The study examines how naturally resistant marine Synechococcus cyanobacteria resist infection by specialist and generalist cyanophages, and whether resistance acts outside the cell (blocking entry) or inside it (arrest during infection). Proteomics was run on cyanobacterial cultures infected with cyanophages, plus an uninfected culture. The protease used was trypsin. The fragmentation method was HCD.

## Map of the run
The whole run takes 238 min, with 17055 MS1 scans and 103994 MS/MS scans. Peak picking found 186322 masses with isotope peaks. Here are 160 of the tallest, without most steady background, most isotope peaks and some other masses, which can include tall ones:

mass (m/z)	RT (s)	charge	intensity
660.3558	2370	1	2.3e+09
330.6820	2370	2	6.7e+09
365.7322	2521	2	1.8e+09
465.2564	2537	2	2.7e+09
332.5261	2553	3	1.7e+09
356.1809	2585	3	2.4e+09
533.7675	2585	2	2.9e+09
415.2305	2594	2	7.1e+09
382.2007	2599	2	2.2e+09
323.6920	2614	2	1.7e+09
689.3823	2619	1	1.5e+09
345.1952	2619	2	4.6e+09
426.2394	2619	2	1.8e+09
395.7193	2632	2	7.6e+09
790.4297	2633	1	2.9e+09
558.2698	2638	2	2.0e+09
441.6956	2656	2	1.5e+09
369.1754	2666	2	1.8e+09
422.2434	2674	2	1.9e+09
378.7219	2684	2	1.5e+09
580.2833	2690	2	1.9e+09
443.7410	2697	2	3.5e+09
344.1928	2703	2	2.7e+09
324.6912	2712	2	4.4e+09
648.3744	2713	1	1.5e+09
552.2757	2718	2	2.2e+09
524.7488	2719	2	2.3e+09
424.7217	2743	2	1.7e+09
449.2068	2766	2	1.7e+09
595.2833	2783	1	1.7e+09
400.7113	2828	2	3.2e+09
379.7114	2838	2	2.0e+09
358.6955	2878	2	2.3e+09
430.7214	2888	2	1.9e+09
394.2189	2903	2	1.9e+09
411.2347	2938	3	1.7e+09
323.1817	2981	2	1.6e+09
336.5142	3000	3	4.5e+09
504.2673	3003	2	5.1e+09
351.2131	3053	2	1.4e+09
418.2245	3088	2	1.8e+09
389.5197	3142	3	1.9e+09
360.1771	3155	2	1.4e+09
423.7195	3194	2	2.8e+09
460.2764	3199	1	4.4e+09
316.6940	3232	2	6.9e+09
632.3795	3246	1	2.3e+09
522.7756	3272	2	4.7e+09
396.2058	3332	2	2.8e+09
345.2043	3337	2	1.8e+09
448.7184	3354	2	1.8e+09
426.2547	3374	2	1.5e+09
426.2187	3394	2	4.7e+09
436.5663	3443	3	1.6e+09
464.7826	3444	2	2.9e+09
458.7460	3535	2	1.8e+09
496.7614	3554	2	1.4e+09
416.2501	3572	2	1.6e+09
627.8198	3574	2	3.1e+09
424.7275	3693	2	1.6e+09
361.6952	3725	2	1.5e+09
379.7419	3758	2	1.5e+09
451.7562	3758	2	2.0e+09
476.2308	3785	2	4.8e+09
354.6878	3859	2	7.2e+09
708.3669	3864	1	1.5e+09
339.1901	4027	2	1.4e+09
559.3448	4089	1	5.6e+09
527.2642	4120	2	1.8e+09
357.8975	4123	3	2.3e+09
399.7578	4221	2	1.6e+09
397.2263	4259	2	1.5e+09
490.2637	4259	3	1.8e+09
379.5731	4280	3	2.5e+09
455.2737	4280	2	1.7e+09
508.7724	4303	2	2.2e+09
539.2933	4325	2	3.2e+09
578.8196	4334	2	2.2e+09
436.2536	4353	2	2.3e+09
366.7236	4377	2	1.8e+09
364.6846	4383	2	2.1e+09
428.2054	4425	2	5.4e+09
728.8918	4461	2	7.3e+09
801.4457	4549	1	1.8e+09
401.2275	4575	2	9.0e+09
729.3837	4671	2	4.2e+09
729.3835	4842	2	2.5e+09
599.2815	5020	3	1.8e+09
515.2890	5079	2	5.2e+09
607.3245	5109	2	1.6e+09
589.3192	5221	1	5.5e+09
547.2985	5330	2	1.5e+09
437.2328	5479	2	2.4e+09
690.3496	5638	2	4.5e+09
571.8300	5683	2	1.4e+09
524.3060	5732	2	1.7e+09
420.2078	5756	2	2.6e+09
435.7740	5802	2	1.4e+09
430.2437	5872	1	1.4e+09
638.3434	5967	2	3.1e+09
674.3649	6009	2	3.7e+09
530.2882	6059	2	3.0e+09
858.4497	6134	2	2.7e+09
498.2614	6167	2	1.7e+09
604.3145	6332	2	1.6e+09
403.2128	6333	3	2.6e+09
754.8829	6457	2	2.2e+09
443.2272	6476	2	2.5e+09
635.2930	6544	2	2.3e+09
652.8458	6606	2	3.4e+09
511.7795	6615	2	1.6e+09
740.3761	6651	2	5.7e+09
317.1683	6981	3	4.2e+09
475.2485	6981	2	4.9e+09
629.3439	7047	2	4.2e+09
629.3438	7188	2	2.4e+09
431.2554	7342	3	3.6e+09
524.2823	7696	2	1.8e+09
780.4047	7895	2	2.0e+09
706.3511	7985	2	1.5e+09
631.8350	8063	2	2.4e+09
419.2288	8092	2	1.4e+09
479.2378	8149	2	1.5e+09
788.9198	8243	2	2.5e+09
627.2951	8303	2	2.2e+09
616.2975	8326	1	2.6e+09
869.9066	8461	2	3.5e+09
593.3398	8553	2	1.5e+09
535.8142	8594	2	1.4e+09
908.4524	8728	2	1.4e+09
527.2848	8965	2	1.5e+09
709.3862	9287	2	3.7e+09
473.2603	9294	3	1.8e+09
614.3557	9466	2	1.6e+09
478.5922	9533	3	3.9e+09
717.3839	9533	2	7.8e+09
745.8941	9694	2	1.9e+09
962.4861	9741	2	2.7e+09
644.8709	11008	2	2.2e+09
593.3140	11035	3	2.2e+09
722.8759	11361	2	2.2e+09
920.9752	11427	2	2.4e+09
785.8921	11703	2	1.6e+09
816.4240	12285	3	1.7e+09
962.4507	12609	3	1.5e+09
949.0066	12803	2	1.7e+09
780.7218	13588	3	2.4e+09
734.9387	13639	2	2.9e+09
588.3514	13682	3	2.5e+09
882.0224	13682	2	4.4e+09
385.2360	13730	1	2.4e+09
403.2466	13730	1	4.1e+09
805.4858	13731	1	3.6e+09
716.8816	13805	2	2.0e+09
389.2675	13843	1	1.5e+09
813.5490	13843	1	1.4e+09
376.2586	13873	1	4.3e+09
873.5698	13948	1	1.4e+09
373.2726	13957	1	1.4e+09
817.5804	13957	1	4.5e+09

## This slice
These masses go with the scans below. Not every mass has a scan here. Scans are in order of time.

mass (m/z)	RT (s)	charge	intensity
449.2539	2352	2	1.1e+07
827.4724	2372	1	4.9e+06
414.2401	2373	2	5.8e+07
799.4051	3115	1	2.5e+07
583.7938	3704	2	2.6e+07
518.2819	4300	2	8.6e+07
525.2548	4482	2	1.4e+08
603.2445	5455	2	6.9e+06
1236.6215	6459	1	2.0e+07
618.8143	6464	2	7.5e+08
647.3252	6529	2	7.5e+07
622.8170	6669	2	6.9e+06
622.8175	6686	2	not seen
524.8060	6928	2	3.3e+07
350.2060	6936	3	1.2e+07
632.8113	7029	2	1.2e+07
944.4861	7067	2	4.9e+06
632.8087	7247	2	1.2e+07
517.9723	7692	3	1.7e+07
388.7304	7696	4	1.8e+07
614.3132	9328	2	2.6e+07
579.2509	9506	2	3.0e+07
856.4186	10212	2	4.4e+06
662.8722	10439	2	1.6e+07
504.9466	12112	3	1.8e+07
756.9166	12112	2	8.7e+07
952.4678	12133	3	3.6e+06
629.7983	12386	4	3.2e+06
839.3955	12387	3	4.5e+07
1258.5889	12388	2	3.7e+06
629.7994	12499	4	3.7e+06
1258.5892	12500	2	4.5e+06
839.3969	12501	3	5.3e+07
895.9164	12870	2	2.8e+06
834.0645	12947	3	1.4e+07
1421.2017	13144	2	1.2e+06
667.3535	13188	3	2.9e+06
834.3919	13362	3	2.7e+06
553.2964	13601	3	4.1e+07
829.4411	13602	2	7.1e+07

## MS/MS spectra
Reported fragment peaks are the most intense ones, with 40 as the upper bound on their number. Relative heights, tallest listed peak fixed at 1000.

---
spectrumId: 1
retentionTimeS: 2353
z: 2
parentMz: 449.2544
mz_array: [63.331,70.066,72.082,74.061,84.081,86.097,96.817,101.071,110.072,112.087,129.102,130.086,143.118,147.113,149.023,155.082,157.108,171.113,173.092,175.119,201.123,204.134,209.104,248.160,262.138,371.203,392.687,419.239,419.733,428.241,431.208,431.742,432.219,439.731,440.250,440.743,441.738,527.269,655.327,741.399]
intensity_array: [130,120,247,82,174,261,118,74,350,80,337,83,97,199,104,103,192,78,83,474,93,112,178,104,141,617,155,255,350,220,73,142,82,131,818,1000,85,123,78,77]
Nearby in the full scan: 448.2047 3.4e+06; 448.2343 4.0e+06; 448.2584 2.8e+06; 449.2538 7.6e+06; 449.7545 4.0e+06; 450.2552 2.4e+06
What it could be: no confident match

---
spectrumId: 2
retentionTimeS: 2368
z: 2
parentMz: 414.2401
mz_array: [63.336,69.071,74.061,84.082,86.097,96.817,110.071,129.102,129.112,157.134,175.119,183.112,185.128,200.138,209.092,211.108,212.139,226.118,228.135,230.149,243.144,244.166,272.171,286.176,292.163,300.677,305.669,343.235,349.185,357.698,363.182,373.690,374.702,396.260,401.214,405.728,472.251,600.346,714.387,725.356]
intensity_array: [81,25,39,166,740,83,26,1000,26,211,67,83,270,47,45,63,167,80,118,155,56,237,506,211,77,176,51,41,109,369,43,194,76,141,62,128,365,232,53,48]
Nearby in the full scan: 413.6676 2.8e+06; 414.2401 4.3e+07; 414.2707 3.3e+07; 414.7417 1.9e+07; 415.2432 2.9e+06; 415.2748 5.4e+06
What it could be:
1. INKAEPR (0.99)
Annotation: imm K-NH3 = 84.08, imm L/I = 86.10, imm R = 129.11, y1 = 175.12, a2 = 200.14, b2-NH3 = 211.11, b2 = 228.14, internal NK = 243.14, y2 = 272.17, y5-NH3 2+ = 292.16, y5 2+ = 300.68, y6-NH3 2+ = 349.19, y6 2+ = 357.70, y3 = 401.21, prec-NH3 2+ = 405.73, y4 = 472.25, y5 = 600.35, y6 = 714.39

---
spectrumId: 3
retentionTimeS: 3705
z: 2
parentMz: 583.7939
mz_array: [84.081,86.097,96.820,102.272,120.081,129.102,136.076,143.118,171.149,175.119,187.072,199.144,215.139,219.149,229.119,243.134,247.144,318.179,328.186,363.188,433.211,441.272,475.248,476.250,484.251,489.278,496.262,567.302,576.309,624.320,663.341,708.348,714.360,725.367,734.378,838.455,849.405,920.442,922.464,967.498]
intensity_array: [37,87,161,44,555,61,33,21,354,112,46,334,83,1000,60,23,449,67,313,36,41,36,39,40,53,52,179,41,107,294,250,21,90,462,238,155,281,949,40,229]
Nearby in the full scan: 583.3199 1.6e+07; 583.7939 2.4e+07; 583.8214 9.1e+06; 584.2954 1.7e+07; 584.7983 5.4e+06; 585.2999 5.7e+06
What it could be:
1. FVADASSTAAAR (0.99)
Annotation: imm F = 120.08, y1 = 175.12, internal AD = 187.07, a2 = 219.15, b2 = 247.14, b3 = 318.18, b4 = 433.21, y5 = 489.28, y6 = 576.31, y7 = 663.34, y8 = 734.38, y9 = 849.41, y10 = 920.44

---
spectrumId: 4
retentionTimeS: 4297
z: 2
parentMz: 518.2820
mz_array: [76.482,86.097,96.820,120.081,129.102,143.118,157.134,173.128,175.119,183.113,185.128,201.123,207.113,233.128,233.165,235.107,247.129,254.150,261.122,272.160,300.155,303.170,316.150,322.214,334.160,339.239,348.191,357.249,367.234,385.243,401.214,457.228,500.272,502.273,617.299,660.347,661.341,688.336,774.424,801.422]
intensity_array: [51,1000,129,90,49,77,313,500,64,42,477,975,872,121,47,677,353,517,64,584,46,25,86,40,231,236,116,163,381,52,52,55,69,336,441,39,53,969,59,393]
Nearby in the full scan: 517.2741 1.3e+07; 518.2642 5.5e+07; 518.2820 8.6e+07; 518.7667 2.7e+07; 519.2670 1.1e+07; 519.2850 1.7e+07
What it could be: no peptide assigned

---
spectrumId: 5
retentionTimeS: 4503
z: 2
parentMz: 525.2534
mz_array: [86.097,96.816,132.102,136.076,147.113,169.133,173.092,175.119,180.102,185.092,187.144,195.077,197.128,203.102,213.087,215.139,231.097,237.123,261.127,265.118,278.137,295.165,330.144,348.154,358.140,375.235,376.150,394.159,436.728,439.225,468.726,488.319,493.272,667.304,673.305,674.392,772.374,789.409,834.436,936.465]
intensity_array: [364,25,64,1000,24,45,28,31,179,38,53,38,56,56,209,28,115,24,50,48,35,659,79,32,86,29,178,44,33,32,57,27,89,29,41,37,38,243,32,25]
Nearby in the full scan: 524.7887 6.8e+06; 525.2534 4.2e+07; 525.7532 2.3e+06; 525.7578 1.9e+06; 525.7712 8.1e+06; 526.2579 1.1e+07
What it could be:
1. GRSDAWVTAS (0.30)
Annotation: y3 = 278.14, b6 = 673.31, b7 = 772.37

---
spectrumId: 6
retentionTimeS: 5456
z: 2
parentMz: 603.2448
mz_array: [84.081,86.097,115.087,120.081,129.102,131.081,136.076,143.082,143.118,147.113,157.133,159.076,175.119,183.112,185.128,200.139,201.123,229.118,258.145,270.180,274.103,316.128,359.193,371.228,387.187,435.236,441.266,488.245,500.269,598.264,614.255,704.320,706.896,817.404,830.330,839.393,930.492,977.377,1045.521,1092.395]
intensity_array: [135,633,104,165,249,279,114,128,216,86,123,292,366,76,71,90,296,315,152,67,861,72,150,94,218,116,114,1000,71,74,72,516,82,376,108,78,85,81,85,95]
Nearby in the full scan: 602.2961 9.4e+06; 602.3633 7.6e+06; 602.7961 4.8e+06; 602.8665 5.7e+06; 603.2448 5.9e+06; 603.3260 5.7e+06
What it could be:
1. LDM(diox)SEFM(ox)ER (0.55)
Annotation: imm L/I = 86.10, imm F = 120.08, y1 = 175.12, a2 = 201.12, b2 = 229.12, y4 = 598.26, y7 = 977.38, y8 = 1092.40

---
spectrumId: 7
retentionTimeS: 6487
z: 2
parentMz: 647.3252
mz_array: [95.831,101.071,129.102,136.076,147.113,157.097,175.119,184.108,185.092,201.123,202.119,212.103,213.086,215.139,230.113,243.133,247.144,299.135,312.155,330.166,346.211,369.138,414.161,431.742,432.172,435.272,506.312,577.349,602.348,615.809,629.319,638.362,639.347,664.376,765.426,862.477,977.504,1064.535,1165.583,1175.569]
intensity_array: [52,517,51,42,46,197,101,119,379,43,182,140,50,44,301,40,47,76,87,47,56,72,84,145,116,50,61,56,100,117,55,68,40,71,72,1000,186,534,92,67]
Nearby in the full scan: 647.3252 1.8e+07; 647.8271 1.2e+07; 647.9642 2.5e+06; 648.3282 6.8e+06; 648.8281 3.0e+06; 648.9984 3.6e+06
What it could be:
1. (cam)-ATSDPTSAAFLR (0.80)
Annotation: a1 = 101.07, y1 = 175.12, internal DP-CO = 185.09, a2 = 202.12, b2-H2O = 212.10, internal DP = 213.09, b2 = 230.11, b3-H2O = 299.14, b4-H2O = 414.16, y8 2+ = 431.74, b4 = 432.17, y3 = 435.27, y4 = 506.31, y5 = 577.35, y6 = 664.38, y7 = 765.43, y8 = 862.48, y9 = 977.50, y10 = 1064.54, y11 = 1165.58

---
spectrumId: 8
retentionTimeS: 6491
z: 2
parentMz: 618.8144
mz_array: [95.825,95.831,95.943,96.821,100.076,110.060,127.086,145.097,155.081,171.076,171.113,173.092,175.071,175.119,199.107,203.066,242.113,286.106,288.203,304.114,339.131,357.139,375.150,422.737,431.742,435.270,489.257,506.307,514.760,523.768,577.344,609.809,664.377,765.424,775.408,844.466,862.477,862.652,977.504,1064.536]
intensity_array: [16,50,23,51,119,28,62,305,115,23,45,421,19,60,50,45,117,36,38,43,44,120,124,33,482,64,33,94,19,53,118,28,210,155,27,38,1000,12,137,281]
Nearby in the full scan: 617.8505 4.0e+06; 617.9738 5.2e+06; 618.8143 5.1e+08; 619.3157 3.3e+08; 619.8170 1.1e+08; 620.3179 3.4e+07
What it could be:
1. ATSDPTSAAFLR (0.99)
Annotation: a2 = 145.10, b2-H2O = 155.08, internal PT-CO = 171.11, b2 = 173.09, internal SD-CO = 175.07, y1 = 175.12, internal PT = 199.11, internal SD = 203.07, b3-H2O = 242.11, y2 = 288.20, internal TSD = 304.11, b4-H2O = 357.14, b4 = 375.15, y8-H2O 2+ = 422.74, y8 2+ = 431.74, y3 = 435.27, y9 2+ = 489.26, y4 = 506.31, y10-H2O 2+ = 523.77, y5 = 577.34, prec-H2O 2+ = 609.81, y6 = 664.38, y7 = 765.42, y8-H2O = 844.47, y8 = 862.48, y9 = 977.50, y10 = 1064.54

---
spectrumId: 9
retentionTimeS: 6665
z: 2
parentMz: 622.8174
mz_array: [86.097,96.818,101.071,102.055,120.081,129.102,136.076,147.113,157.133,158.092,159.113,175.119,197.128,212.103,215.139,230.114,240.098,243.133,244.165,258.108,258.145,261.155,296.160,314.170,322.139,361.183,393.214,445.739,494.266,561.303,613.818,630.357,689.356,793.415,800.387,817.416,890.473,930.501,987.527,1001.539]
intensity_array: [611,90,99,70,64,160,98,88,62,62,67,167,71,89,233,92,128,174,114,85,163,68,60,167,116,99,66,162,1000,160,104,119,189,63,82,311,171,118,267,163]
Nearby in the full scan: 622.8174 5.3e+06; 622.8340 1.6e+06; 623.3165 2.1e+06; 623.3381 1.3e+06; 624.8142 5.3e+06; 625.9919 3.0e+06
What it could be:
1. QEPPYGADVLR (0.99)
Annotation: imm L/I = 86.10, a1 = 101.07, imm E = 102.06, imm Y = 136.08, y1-NH3 = 158.09, y1 = 175.12, a2 = 230.11, b2-H2O = 240.10, b2 = 258.11, y8 2+ = 445.74, y9 2+ = 494.27, y6 = 630.36, y7 = 793.42, y8 = 890.47, y9 = 987.53
Likely co-fragmented peptide: ELAIQQSIGER [z=2] - b2 = 243.13, b3 = 314.17, y3 = 361.18, y5 = 561.30, y6 = 689.36, y7 = 817.42, y8 = 930.50, y9 = 1001.54

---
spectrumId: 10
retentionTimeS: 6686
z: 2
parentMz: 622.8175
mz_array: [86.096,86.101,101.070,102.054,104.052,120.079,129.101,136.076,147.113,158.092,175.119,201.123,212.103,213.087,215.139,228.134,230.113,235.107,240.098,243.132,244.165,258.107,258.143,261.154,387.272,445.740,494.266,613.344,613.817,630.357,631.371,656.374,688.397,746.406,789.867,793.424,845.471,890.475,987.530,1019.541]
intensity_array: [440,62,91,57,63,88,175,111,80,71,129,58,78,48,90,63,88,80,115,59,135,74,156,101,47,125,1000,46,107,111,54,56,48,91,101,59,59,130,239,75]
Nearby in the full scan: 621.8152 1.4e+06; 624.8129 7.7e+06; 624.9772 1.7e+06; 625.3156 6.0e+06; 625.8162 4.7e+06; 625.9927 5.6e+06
Same precursor as scan 9 and at about the same time. Shared peaks include scan 9's b2, y1, y6, y7, y8, y8 2+, y9 and y9 2+.
What it could be:
1. QEPPYGADVLR (0.99)
Annotation: imm L/I = 86.10, a1 = 101.07, imm E = 102.05, imm Y = 136.08, y1-NH3 = 158.09, y1 = 175.12, a2 = 230.11, b2-H2O = 240.10, b2 = 258.11, y3 = 387.27, y8 2+ = 445.74, y9 2+ = 494.27, prec-H2O 2+ = 613.82, y6 = 630.36, y7 = 793.42, y8 = 890.48, y9 = 987.53

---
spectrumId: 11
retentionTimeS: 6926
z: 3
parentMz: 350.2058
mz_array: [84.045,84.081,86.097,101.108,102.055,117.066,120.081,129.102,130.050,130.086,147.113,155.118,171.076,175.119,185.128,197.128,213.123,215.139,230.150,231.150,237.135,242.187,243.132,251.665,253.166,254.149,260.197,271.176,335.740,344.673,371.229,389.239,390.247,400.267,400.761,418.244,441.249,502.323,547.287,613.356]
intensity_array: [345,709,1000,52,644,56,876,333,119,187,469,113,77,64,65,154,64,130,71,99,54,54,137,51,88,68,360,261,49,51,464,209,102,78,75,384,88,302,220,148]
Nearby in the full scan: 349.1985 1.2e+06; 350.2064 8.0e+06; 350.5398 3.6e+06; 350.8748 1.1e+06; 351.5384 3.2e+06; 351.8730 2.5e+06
What it could be:
1. KAAFEIELK (0.99)
Annotation: imm E-H2O = 84.05, imm K-NH3 = 84.08, imm L/I = 86.10, a1 = 101.11, imm E = 102.06, imm F = 120.08, y1-H2O = 129.10, y1-NH3 = 130.09, y1 = 147.11, internal EI-CO = 215.14, y2-H2O = 242.19, internal EI = 243.13, y4 2+ = 251.67, b3-H2O = 253.17, b3-NH3 = 254.15, y2 = 260.20, b3 = 271.18, y3-H2O = 371.23, y3 = 389.24, a4 = 390.25, b4 = 418.24, y4 = 502.32, b5 = 547.29, y5-H2O = 613.36

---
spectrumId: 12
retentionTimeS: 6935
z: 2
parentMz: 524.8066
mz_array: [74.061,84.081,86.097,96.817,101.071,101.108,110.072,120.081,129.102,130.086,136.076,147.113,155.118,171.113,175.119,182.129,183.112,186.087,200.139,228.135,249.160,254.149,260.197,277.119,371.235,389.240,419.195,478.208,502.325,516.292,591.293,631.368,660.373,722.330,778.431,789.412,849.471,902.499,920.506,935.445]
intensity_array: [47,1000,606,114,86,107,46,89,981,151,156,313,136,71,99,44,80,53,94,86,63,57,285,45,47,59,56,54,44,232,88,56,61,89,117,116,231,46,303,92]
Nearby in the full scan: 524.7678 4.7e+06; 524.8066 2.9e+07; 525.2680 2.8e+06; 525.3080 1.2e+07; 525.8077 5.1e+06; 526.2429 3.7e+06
Same neutral mass as scan 11, in a different charge state and at about the same time. Recurring here: that scan's y1, y2, y3 and y4.
What it could be:
1. KAAFEIELK (0.99)
Annotation: imm K-NH3 = 84.08, imm L/I = 86.10, a1 = 101.11, imm F = 120.08, y1-H2O = 129.10, y1-NH3 = 130.09, y1 = 147.11, b2-H2O = 182.13, b2-NH3 = 183.11, b2 = 200.14, b3-NH3 = 254.15, y2 = 260.20, internal FE = 277.12, y3 = 389.24, internal AAFE = 419.20, y4 = 502.33, prec-NH3 2+ = 516.29, y5 = 631.37, b6 = 660.37, y6 = 778.43, b7 = 789.41, y7 = 849.47, b8 = 902.50, y8 = 920.51
Likely co-fragmented peptide: IGGVMIMGDR [z=2] - b2 = 171.11, y1 = 175.12, b3 = 228.14, y4 = 478.21, y5 = 591.29, y6 = 722.33, y9 = 935.45

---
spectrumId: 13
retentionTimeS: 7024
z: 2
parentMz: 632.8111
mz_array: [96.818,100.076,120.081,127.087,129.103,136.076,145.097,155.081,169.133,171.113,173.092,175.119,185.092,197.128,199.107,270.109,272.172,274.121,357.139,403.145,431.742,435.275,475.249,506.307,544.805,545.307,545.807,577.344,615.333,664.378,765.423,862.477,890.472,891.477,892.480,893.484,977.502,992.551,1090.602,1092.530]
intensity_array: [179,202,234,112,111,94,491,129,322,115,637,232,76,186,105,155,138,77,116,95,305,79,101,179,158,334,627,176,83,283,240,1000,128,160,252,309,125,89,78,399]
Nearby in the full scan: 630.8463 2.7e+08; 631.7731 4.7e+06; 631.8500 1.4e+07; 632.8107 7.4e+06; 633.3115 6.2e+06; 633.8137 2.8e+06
Relative to scan 8, the neutral mass is about 27.99 Da heavier. Recurring here: scan 8's y3, y4, y5, y6, y7, y8, y8 2+ and y9. Shifted by that mass: scan 8's b4 to 403.15, y10 to 1092.53.
What it could be:
1. ATS(fo)DPTSAAFLR (0.90)
Annotation: imm F = 120.08, a2 = 145.10, b2-H2O = 155.08, internal PT-CO = 171.11, b2 = 173.09, y1 = 175.12, internal PT = 199.11, b3-H2O = 270.11, b4 = 403.15, y8 2+ = 431.74, y3 = 435.28, y4 = 506.31, y5 = 577.34, y6 = 664.38, y7 = 765.42, y8 = 862.48, y9 = 977.50, y10 = 1092.53

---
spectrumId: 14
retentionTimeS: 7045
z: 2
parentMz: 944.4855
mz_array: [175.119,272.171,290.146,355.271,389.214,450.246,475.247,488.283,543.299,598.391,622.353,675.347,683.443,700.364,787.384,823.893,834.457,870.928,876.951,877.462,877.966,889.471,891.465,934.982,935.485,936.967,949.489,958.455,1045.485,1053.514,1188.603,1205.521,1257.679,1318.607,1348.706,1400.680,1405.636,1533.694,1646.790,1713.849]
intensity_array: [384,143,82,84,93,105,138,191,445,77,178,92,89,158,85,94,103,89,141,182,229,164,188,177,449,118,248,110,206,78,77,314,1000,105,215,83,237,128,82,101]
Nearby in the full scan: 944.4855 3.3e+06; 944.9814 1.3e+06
What it could be:
1. KLLQSLC(cam)SGNSPDVVDR (0.99)
Annotation: y1 = 175.12, y2 = 290.15, b3 = 355.27, y3 = 389.21, y4 = 488.28, b6 = 683.44, y6 = 700.36, y15 2+ = 823.89, prec-H2O 2+ = 935.49, y9 = 958.46, y10 = 1045.49, b11 = 1188.60, y11 = 1205.52, y12 = 1318.61, b13 = 1400.68, y13 = 1405.64, y14 = 1533.69, y15 = 1646.79, b16 = 1713.85

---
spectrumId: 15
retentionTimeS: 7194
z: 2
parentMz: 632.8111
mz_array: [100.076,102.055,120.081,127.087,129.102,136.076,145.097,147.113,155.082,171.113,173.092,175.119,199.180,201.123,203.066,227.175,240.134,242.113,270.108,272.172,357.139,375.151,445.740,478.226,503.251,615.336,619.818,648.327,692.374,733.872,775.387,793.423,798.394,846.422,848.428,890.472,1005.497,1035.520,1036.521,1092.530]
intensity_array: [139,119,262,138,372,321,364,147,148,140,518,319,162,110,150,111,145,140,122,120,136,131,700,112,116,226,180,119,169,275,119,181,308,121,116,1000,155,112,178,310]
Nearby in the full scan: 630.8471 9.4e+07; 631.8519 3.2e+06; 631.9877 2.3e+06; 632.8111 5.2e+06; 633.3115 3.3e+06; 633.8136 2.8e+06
Same precursor as scan 13, but 3 min later. A modification may sit on another residue here, which would move the fragments between the two sites. Shared peaks include that scan's b2, y1 and y10.
What it could be:
1. ATSDPTS(fo)AAFLR (0.80)
Annotation: imm F = 120.08, a2 = 145.10, b2-H2O = 155.08, b2 = 173.09, y1 = 175.12, internal SD = 203.07, b3-H2O = 242.11, b4-H2O = 357.14, b4 = 375.15, y8 2+ = 445.74, y9 2+ = 503.25, y6 = 692.37, y7 = 793.42, y8 = 890.47, y9 = 1005.50, y10 = 1092.53

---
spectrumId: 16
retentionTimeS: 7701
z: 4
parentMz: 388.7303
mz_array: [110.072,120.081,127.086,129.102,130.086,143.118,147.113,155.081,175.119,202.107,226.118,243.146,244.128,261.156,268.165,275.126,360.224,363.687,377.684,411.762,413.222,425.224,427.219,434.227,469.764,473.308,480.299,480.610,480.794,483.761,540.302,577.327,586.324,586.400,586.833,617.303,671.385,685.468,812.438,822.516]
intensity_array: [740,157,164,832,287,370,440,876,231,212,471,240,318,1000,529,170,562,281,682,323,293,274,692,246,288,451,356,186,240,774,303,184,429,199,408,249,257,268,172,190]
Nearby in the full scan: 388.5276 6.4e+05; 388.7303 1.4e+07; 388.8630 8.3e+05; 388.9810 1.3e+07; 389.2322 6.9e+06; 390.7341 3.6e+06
What it could be:
1. LPGLPDHHVLLVNK (0.99)
Annotation: imm H = 110.07, internal PG-CO = 127.09, y1-H2O = 129.10, y1-NH3 = 130.09, y1 = 147.11, internal PG = 155.08, y2-H2O = 243.15, y2-NH3 = 244.13, y2 = 261.16, b3 = 268.17, internal HH = 275.13, y3 = 360.22, y7 2+ = 411.76, b8-H2O 2+ = 425.22, b8 2+ = 434.23, y4 = 473.31, b9 2+ = 483.76, b10 2+ = 540.30, y10-H2O 2+ = 577.33, internal PGLPDH = 617.30, y12 2+ = 671.39, y7 = 822.52

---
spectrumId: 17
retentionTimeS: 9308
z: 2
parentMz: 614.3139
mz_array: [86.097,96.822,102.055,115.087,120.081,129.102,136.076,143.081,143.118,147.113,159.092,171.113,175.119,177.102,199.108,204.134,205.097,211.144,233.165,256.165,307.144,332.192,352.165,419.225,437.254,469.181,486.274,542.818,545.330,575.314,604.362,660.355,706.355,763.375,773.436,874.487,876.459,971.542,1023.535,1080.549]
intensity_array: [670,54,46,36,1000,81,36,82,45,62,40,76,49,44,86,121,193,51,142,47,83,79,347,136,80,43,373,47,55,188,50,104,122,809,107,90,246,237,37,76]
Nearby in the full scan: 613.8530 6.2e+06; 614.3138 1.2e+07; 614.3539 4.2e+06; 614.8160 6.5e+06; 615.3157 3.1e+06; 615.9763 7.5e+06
What it could be:
1. FGFIGMGVSGGAK (0.99)
Annotation: imm L/I = 86.10, imm F = 120.08, y1-H2O = 129.10, internal IG-CO = 143.12, y1 = 147.11, internal IG = 171.11, a2 = 177.10, b2 = 205.10, y4 = 332.19, b3 = 352.17, y5 = 419.23, y7 = 575.31, y8 = 706.36, y9 = 763.38, y10 = 876.46, y11 = 1023.54, y12 = 1080.55

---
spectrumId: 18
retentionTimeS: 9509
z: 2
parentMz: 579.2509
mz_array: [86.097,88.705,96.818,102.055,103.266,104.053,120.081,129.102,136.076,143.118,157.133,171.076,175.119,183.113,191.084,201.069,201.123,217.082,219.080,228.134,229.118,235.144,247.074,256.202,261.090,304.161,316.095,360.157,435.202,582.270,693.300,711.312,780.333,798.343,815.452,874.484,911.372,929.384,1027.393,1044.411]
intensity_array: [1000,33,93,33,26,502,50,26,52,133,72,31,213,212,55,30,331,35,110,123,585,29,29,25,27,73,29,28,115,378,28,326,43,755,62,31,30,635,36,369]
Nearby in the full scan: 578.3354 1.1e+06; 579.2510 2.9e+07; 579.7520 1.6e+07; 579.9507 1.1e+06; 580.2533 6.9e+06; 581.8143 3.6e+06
What it could be:
1. LDMSEFMER (0.99)
Annotation: imm L/I = 86.10, imm E = 102.06, imm M = 104.05, imm F = 120.08, y1 = 175.12, internal MS-CO = 191.08, internal MS-H2O = 201.07, a2 = 201.12, internal SE = 217.08, internal MS = 219.08, b2 = 229.12, internal DM = 247.07, internal ME = 261.09, y2 = 304.16, b3 = 360.16, y3 = 435.20, y4 = 582.27, y5-H2O = 693.30, y5 = 711.31, y6-H2O = 780.33, y6 = 798.34, y7-H2O = 911.37, y7 = 929.38, y8-NH3 = 1027.39, y8 = 1044.41

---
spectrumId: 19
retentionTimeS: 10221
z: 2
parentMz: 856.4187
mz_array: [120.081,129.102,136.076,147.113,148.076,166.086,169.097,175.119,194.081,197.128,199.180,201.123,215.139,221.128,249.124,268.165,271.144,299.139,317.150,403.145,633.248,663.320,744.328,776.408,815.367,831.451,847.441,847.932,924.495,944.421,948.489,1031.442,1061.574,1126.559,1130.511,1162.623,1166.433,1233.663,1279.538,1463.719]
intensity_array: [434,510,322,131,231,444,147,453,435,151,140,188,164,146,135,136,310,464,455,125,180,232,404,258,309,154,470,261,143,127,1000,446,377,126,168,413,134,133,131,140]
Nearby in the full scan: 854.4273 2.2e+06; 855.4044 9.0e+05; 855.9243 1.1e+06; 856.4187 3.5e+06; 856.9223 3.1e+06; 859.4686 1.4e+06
What it could be:
1. FTDDATITALNSTWR (0.99)
Annotation: imm F = 120.08, y1 = 175.12, a2 = 221.13, b2 = 249.12, internal TDDA = 403.15, b6-H2O = 633.25, y5 = 663.32, y6 = 776.41, y7 = 847.44, y8 = 948.49, y9 = 1061.57, y10 = 1162.62, y11 = 1233.66, y13 = 1463.72

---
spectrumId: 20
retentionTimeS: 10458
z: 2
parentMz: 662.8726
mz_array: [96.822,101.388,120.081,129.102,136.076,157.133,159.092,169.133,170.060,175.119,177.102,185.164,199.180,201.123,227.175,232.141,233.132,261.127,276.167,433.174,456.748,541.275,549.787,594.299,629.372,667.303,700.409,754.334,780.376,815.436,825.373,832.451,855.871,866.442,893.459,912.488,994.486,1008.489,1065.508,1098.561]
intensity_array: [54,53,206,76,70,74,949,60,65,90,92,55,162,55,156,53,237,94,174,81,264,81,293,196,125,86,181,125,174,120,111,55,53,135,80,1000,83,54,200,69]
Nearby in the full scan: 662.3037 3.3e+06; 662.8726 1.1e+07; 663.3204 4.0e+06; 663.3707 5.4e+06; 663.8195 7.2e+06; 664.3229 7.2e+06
What it could be:
1. LLWPDAGAAALAR (0.99)
Annotation: imm W = 159.09, y1 = 175.12, a2 = 199.18, b2 = 227.18, y10 2+ = 456.75, y11-NH3 2+ = 541.28, y11 2+ = 549.79, y7 = 629.37, y8 = 700.41, y9 = 815.44, y10 = 912.49, y11 = 1098.56
Likely co-fragmented peptide: M(ox)LGDLWSFQGR [z=2] - y2 = 232.14, b2 = 261.13, b4 = 433.17, y5 = 594.30, y6 = 780.38, y7 = 893.46, y8 = 1008.49, y9 = 1065.51

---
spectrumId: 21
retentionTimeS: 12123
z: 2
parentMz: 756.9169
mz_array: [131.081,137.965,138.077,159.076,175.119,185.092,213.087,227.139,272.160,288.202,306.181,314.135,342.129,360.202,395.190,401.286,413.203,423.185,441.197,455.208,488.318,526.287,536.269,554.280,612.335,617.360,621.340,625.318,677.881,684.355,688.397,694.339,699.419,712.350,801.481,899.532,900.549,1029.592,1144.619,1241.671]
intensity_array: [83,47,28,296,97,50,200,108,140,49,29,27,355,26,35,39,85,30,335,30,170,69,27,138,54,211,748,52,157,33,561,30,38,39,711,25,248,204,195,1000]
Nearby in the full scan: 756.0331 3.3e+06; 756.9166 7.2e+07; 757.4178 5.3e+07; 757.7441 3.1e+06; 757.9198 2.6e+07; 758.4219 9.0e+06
What it could be:
1. SALPDEVLAESLIR (0.99)
Annotation: a2 = 131.08, b2 = 159.08, y1 = 175.12, internal PD-CO = 185.09, internal PD = 213.09, b3 = 272.16, y2 = 288.20, internal PDE = 342.13, y3 = 401.29, internal PDEV = 441.20, y4 = 488.32, internal PDEVL = 554.28, y11-H2O 2+ = 612.34, y5 = 617.36, y11 2+ = 621.34, internal PDEVLA = 625.32, y12 2+ = 677.88, a7 = 684.36, y6 = 688.40, b7-H2O = 694.34, b7 = 712.35, y7 = 801.48, y8 = 900.55, y9 = 1029.59, y10 = 1144.62, y11 = 1241.67

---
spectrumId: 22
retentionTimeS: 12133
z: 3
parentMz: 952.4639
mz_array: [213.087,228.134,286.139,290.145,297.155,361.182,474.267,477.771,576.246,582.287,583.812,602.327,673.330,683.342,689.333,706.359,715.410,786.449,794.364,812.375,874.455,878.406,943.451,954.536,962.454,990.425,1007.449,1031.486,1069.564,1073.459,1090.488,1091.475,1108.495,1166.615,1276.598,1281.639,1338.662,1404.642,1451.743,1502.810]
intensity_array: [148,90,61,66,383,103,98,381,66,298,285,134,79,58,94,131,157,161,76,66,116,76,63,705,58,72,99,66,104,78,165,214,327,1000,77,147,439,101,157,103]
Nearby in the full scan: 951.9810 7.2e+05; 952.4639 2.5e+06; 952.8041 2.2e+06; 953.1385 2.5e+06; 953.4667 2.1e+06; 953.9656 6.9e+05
What it could be:
1. FALM(ox)NLGDETPAQLGDPDPAALQLADR (0.99)
Annotation: internal DP = 213.09, internal NL = 228.13, internal LGD = 286.14, y2 = 290.15, internal PAQ = 297.16, y3 = 361.18, y4 = 474.27, y9 2+ = 477.77, b5-NH3 = 576.25, internal PAQLGD = 582.29, y11 2+ = 583.81, y5 = 602.33, b6-NH3 = 689.33, b6 = 706.36, y6 = 715.41, y7 = 786.45, y17 2+ = 874.46, b8 = 878.41, b9-CH4SO = 943.45, y9 = 954.54, b9-NH3 = 990.43, b9 = 1007.45, y10 = 1069.56, b10-H2O = 1090.49, b10-NH3 = 1091.48, b10 = 1108.50, y11 = 1166.62, b12 = 1276.60, y12 = 1281.64, y13 = 1338.66, b13 = 1404.64, y14 = 1451.74

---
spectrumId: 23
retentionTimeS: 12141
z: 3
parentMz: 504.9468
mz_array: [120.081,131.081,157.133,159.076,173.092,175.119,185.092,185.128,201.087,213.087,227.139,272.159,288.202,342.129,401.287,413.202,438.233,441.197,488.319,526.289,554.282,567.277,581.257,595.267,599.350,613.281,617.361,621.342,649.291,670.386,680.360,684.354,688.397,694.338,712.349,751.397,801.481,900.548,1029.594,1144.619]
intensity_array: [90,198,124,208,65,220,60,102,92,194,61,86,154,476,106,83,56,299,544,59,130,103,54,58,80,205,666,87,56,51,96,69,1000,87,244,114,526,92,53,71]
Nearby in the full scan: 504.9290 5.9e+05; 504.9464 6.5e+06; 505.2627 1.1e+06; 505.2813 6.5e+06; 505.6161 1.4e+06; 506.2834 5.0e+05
The same neutral mass as scan 21, in a different charge state and at about the same time. Shared peaks include scan 21's y4, y5, y6, y7, y8, y9, y10 and y11 2+.
What it could be:
1. SALPDEVLAESLIR (0.99)
Annotation: a2 = 131.08, internal AL-CO = 157.13, b2 = 159.08, internal AE-CO = 173.09, y1 = 175.12, internal PD-CO = 185.09, internal AL = 185.13, internal AE = 201.09, internal PD = 213.09, b3 = 272.16, y2 = 288.20, internal PDE = 342.13, y3 = 401.29, internal PDEV = 441.20, y4 = 488.32, internal PDEVL = 554.28, b6-H2O = 595.27, y5-H2O = 599.35, b6 = 613.28, y5 = 617.36, y11 2+ = 621.34, y6-H2O = 670.39, a7 = 684.35, y6 = 688.40, b7-H2O = 694.34, b7 = 712.35, y7 = 801.48, y8 = 900.55, y9 = 1029.59, y10 = 1144.62

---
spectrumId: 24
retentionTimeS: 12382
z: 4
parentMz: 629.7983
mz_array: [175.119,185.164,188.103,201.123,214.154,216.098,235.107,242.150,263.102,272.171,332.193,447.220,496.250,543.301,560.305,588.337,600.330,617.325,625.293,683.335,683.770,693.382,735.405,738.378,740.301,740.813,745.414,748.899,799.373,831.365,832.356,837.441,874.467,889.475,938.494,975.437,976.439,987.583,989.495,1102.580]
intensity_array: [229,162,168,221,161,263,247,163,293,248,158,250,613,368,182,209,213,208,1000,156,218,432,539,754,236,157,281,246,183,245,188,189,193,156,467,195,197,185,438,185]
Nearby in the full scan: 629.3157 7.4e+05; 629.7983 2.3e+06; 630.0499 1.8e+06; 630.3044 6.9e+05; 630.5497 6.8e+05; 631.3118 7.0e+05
What it could be:
1. ANSM(ox)DIAM(ox)DRDNLVTVIESAYR (0.90)
Annotation: y1 = 175.12, y4 = 496.25, y5 = 625.29, b12 2+ = 683.77, y6 = 738.38, b15-H2O 2+ = 831.37, y7 = 837.44, y8 = 938.49
Likely co-fragmented peptide: SGADPVVGLLDDGADDVLR [z=3] - b3 = 216.10, y5 = 617.33, b8 = 683.34, y9 = 975.44

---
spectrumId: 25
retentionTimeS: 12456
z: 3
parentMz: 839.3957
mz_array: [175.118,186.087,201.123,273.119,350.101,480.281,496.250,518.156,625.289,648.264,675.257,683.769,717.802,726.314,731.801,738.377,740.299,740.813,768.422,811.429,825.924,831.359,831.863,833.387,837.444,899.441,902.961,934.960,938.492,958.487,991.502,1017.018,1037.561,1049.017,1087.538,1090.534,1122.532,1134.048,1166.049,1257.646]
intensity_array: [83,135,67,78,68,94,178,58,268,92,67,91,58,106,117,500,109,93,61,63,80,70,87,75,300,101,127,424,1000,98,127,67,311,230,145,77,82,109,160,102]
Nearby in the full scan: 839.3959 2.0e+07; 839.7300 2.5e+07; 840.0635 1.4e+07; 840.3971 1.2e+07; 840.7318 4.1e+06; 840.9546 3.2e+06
Same neutral mass as scan 24, in a different charge state. Shared peaks include scan 24's b12 2+, y1, y4, y5, y6, y7 and y8.
What it could be:
1. ANSM(ox)DIAM(ox)DRDNLVTVIESAYR (0.99)
Annotation: y1 = 175.12, b2 = 186.09, internal VT = 201.12, b3 = 273.12, internal SM(ox)D = 350.10, y4 = 496.25, b5-NH3 = 518.16, y5 = 625.29, b6 = 648.26, b12-NH3 2+ = 675.26, b12 2+ = 683.77, b13-NH3 2+ = 731.80, y6 = 738.38, y14 2+ = 825.92, b15-H2O 2+ = 831.36, b15-NH3 2+ = 831.86, prec-H2O 3+ = 833.39, y7 = 837.44, y15 2+ = 899.44, y16-CH4SO 2+ = 902.96, y16 2+ = 934.96, y8 = 938.49, y17 2+ = 991.50, y18-CH4SO 2+ = 1017.02, y9 = 1037.56, y18 2+ = 1049.02, y19-CH4SO 2+ = 1090.53, y19 2+ = 1122.53, y20-CH4SO 2+ = 1134.05, y20 2+ = 1166.05

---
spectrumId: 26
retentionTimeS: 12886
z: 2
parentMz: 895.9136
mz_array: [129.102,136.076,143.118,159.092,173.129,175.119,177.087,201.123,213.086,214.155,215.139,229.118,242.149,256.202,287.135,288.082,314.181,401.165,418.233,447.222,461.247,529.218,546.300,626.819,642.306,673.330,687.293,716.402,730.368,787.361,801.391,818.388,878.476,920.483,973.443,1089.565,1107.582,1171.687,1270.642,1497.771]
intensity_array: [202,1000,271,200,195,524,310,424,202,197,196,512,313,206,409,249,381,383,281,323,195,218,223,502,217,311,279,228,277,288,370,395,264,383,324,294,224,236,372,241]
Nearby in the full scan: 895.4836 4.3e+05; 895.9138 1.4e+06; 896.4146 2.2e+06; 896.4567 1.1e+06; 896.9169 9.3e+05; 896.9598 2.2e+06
What it could be:
1. VEIDC(cam)VAWLGDDLQTG (0.90)
Annotation: imm W = 159.09, y2 = 177.09, a2 = 201.12, b2 = 229.12, y3-H2O = 287.14, internal GDD = 288.08, internal LGDD = 401.17, y4 = 418.23, y7-H2O = 687.29, b7 = 787.36, y8 = 818.39, b8 = 973.44

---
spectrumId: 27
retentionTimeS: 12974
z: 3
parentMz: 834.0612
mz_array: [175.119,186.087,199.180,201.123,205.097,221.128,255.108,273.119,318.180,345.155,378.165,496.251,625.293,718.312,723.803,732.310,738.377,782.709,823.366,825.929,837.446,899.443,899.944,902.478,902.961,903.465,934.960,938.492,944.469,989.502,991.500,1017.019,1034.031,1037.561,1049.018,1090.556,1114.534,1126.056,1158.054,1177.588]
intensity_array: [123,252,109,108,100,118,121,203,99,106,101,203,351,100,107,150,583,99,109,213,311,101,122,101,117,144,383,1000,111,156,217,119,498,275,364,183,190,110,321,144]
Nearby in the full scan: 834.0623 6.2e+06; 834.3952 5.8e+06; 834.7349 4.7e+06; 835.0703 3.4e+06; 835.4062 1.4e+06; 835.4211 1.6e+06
Against scan 24, the neutral mass is about 16.00 Da lighter. Recurring here: scan 24's y1, y4, y5, y6, y7 and y8.
What it could be:
1. ANSMDIAM(ox)DRDNLVTVIESAYR (0.99)
Annotation: y1 = 175.12, b2 = 186.09, internal VT = 201.12, b3-H2O = 255.11, b3 = 273.12, y4 = 496.25, y5 = 625.29, b13-NH3 2+ = 723.80, b13 2+ = 732.31, y6 = 738.38, b15-H2O 2+ = 823.37, y14 2+ = 825.93, y7 = 837.45, y15 2+ = 899.44, y15 2+ iso1 = 899.94, y16-CH4SO 2+ = 902.96, y16-CH4SO 2+ iso1 = 903.47, y16 2+ = 934.96, y8 = 938.49, y17 2+ = 991.50, y18-CH4SO 2+ = 1017.02, y9 = 1037.56, y18 2+ = 1049.02, y19 2+ = 1114.53, y20-CH4SO 2+ = 1126.06, y20 2+ = 1158.05

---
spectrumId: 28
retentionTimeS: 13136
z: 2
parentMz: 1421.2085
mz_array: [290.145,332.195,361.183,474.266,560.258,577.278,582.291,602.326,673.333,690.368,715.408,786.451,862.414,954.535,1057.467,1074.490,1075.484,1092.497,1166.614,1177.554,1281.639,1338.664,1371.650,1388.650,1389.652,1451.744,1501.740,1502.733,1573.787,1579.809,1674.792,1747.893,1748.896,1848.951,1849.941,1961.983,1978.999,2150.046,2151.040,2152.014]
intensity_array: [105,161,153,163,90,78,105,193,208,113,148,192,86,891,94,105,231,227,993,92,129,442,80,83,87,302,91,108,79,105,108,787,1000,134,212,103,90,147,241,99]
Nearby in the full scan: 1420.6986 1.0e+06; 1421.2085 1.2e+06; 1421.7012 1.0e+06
What it could be:
1. FALMNLGDETPAQLGDPDPAALQLADR via the M+2 peak (0.99)
Annotation: y2 = 290.15, b3 = 332.20, y3 = 361.18, y4 = 474.27, b5-NH3 = 560.26, b5 = 577.28, internal PAQLGD = 582.29, y5 = 602.33, b6-NH3 = 673.33, b6 = 690.37, y6 = 715.41, y7 = 786.45, b8 = 862.41, y9 = 954.54, b10-H2O = 1074.49, b10-NH3 = 1075.48, b10 = 1092.50, y11 = 1166.61, y12 = 1281.64, y13 = 1338.66, b13 = 1388.65, b13 iso1 = 1389.65, y14 = 1451.74, b14 = 1501.74, b14 iso1 = 1502.73, y15 = 1579.81, y17 = 1747.89, y17 iso1 = 1748.90, y18 = 1848.95, y18 iso1 = 1849.94, y21 = 2150.05, y21 iso1 = 2151.04

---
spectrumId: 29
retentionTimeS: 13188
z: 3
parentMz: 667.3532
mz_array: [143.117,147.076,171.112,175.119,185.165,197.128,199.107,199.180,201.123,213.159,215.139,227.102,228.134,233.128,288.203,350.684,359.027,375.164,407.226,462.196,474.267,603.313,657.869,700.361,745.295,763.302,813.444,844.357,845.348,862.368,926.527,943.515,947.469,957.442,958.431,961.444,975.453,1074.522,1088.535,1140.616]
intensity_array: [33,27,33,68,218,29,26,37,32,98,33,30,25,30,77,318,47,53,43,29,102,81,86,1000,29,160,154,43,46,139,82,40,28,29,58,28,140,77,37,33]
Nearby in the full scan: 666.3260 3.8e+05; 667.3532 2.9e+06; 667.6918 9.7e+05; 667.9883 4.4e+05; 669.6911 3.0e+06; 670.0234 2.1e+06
What it could be:
1. VIPYNSWDVLLPEGELR (0.99)
Annotation: y1 = 175.12, a2 = 185.17, internal PE-CO = 199.11, b2 = 213.16, internal PE = 227.10, y2 = 288.20, y6 2+ = 350.68, internal PYN = 375.16, y7 2+ = 407.23, internal PYNS = 462.20, y4 = 474.27, y5 = 603.31, y6 = 700.36, internal PYNSWD = 763.30, y7 = 813.44, y8 = 926.53, b8-H2O = 957.44, b8-NH3 = 958.43, b8 = 975.45, b9 = 1074.52, y10 = 1140.62

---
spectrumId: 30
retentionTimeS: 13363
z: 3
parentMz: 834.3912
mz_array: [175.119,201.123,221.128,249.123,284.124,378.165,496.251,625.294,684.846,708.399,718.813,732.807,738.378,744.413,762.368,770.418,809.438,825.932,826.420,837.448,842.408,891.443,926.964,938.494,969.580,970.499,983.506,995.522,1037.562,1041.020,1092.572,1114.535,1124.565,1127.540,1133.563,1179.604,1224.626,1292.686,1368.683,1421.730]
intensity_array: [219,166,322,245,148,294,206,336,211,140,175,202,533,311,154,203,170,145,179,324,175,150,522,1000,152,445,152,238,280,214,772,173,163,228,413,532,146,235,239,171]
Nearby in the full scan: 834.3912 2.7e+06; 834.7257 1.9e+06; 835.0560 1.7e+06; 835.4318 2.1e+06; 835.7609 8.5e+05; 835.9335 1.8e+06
Compared with scan 27, this peptide measures about 0.99 Da heavier. Recurring here: scan 27's y4, y5, y6, y7, y8, y9, y14 2+ and y19 2+. Shifted by that mass, divided by the ion's charge: that scan's b13 2+ to 732.81.
What it could be:
1. AN(deam)SM(ox)DIAMDRDNLVTVIESAYR (0.95)
Annotation: y1 = 175.12, internal VT = 201.12, y4 = 496.25, y5 = 625.29, b13 2+ = 732.81, y6 = 738.38, y14 2+ = 825.93, y7 = 837.45, y15 2+ = 891.44, y16 2+ = 926.96, y8 = 938.49, y17 2+ = 983.51, y9 = 1037.56, y18 2+ = 1041.02, y19 2+ = 1114.54

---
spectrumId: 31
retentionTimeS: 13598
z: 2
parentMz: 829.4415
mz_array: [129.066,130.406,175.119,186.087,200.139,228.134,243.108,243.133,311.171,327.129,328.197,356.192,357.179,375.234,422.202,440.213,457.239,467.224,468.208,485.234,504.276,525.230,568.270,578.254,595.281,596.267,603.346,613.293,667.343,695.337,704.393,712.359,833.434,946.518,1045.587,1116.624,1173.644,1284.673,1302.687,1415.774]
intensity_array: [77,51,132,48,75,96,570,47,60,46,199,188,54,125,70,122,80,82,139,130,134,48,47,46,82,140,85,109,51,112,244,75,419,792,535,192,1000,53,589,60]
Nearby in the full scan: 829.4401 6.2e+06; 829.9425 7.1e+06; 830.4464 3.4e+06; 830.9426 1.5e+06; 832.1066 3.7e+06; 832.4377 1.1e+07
What it could be:
1. GANLEGAVLETVESIR (0.99)
Annotation: b2 = 129.07, y1 = 175.12, internal AN = 186.09, internal NL-CO = 200.14, internal NL = 228.13, b3 = 243.11, internal LE = 243.13, a4 = 328.20, b4 = 356.19, y3 = 375.23, a5 = 457.24, b5-H2O = 467.22, b5-NH3 = 468.21, b5 = 485.23, y4 = 504.28, b6-NH3 = 525.23, b7-H2O = 595.28, b7-NH3 = 596.27, y5 = 603.35, b7 = 613.29, b8-NH3 = 695.34, y6 = 704.39, b8 = 712.36, y7 = 833.43, y8 = 946.52, y9 = 1045.59, y10 = 1116.62, y11 = 1173.64, y12-H2O = 1284.67, y12 = 1302.69, y13 = 1415.77

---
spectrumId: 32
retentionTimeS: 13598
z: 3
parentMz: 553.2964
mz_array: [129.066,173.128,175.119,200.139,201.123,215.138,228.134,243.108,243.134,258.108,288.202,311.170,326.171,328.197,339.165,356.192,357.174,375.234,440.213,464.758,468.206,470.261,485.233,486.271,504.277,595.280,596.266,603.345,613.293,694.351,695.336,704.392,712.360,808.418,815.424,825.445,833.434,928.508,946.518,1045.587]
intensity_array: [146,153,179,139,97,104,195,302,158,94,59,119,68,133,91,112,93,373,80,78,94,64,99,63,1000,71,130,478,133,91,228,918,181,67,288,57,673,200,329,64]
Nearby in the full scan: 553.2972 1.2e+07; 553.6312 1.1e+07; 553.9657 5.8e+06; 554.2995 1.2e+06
Same neutral mass as scan 31, in a different charge state and at about the same time. Shared peaks include scan 31's y1, y3, y4, y5, y6, y7, y8 and y9.
What it could be:
1. GANLEGAVLETVESIR (0.99)
Annotation: b2 = 129.07, internal TV-CO = 173.13, y1 = 175.12, internal NL-CO = 200.14, internal TV = 201.12, internal LE-CO = 215.14, internal NL = 228.13, b3 = 243.11, internal LE = 243.13, internal EGA = 258.11, y2 = 288.20, a4 = 328.20, b4-NH3 = 339.17, b4 = 356.19, internal NLE = 357.17, y3 = 375.23, y8-H2O 2+ = 464.76, b5-NH3 = 468.21, b5 = 485.23, y4-H2O = 486.27, y4 = 504.28, b7-H2O = 595.28, b7-NH3 = 596.27, y5 = 603.35, b7 = 613.29, b8-H2O = 694.35, b8-NH3 = 695.34, y6 = 704.39, b8 = 712.36, b9-NH3 = 808.42, y7-H2O = 815.42, b9 = 825.45, y7 = 833.43, y8-H2O = 928.51, y8 = 946.52, y9 = 1045.59

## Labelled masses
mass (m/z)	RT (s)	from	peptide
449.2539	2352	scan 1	not assigned
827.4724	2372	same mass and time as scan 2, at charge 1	INKAEPR
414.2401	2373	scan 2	INKAEPR
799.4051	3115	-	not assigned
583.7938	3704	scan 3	FVADASSTAAAR
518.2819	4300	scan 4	not assigned
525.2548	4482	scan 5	GRSDAWVTAS (only a guess)
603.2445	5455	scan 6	LDM(diox)SEFM(ox)ER (uncertain)
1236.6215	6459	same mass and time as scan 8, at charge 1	ATSDPTSAAFLR
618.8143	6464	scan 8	ATSDPTSAAFLR
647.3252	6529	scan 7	(cam)-ATSDPTSAAFLR (uncertain)
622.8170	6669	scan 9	QEPPYGADVLR
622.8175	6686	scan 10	QEPPYGADVLR
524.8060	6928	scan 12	KAAFEIELK
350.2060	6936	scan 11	KAAFEIELK
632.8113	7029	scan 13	ATS(fo)DPTSAAFLR
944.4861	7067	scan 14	KLLQSLC(cam)SGNSPDVVDR
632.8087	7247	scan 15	ATSDPTS(fo)AAFLR (uncertain)
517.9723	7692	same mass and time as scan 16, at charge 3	LPGLPDHHVLLVNK
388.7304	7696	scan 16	LPGLPDHHVLLVNK
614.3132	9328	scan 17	FGFIGMGVSGGAK
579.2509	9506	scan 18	LDMSEFMER
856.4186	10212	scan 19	FTDDATITALNSTWR
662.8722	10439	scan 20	LLWPDAGAAALAR
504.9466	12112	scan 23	SALPDEVLAESLIR
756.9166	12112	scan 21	SALPDEVLAESLIR
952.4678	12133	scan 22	FALM(ox)NLGDETPAQLGDPDPAALQLADR
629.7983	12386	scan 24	ANSM(ox)DIAM(ox)DRDNLVTVIESAYR
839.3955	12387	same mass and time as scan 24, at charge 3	ANSM(ox)DIAM(ox)DRDNLVTVIESAYR
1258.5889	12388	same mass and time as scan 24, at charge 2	ANSM(ox)DIAM(ox)DRDNLVTVIESAYR
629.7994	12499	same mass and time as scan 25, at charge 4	ANSM(ox)DIAM(ox)DRDNLVTVIESAYR
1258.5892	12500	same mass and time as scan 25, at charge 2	ANSM(ox)DIAM(ox)DRDNLVTVIESAYR
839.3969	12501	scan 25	ANSM(ox)DIAM(ox)DRDNLVTVIESAYR
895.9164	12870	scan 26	VEIDC(cam)VAWLGDDLQTG
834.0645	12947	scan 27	ANSMDIAM(ox)DRDNLVTVIESAYR
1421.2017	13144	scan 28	FALMNLGDETPAQLGDPDPAALQLADR via the M+2 peak
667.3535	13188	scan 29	VIPYNSWDVLLPEGELR
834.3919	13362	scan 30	AN(deam)SM(ox)DIAMDRDNLVTVIESAYR
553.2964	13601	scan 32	GANLEGAVLETVESIR
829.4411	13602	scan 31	GANLEGAVLETVESIR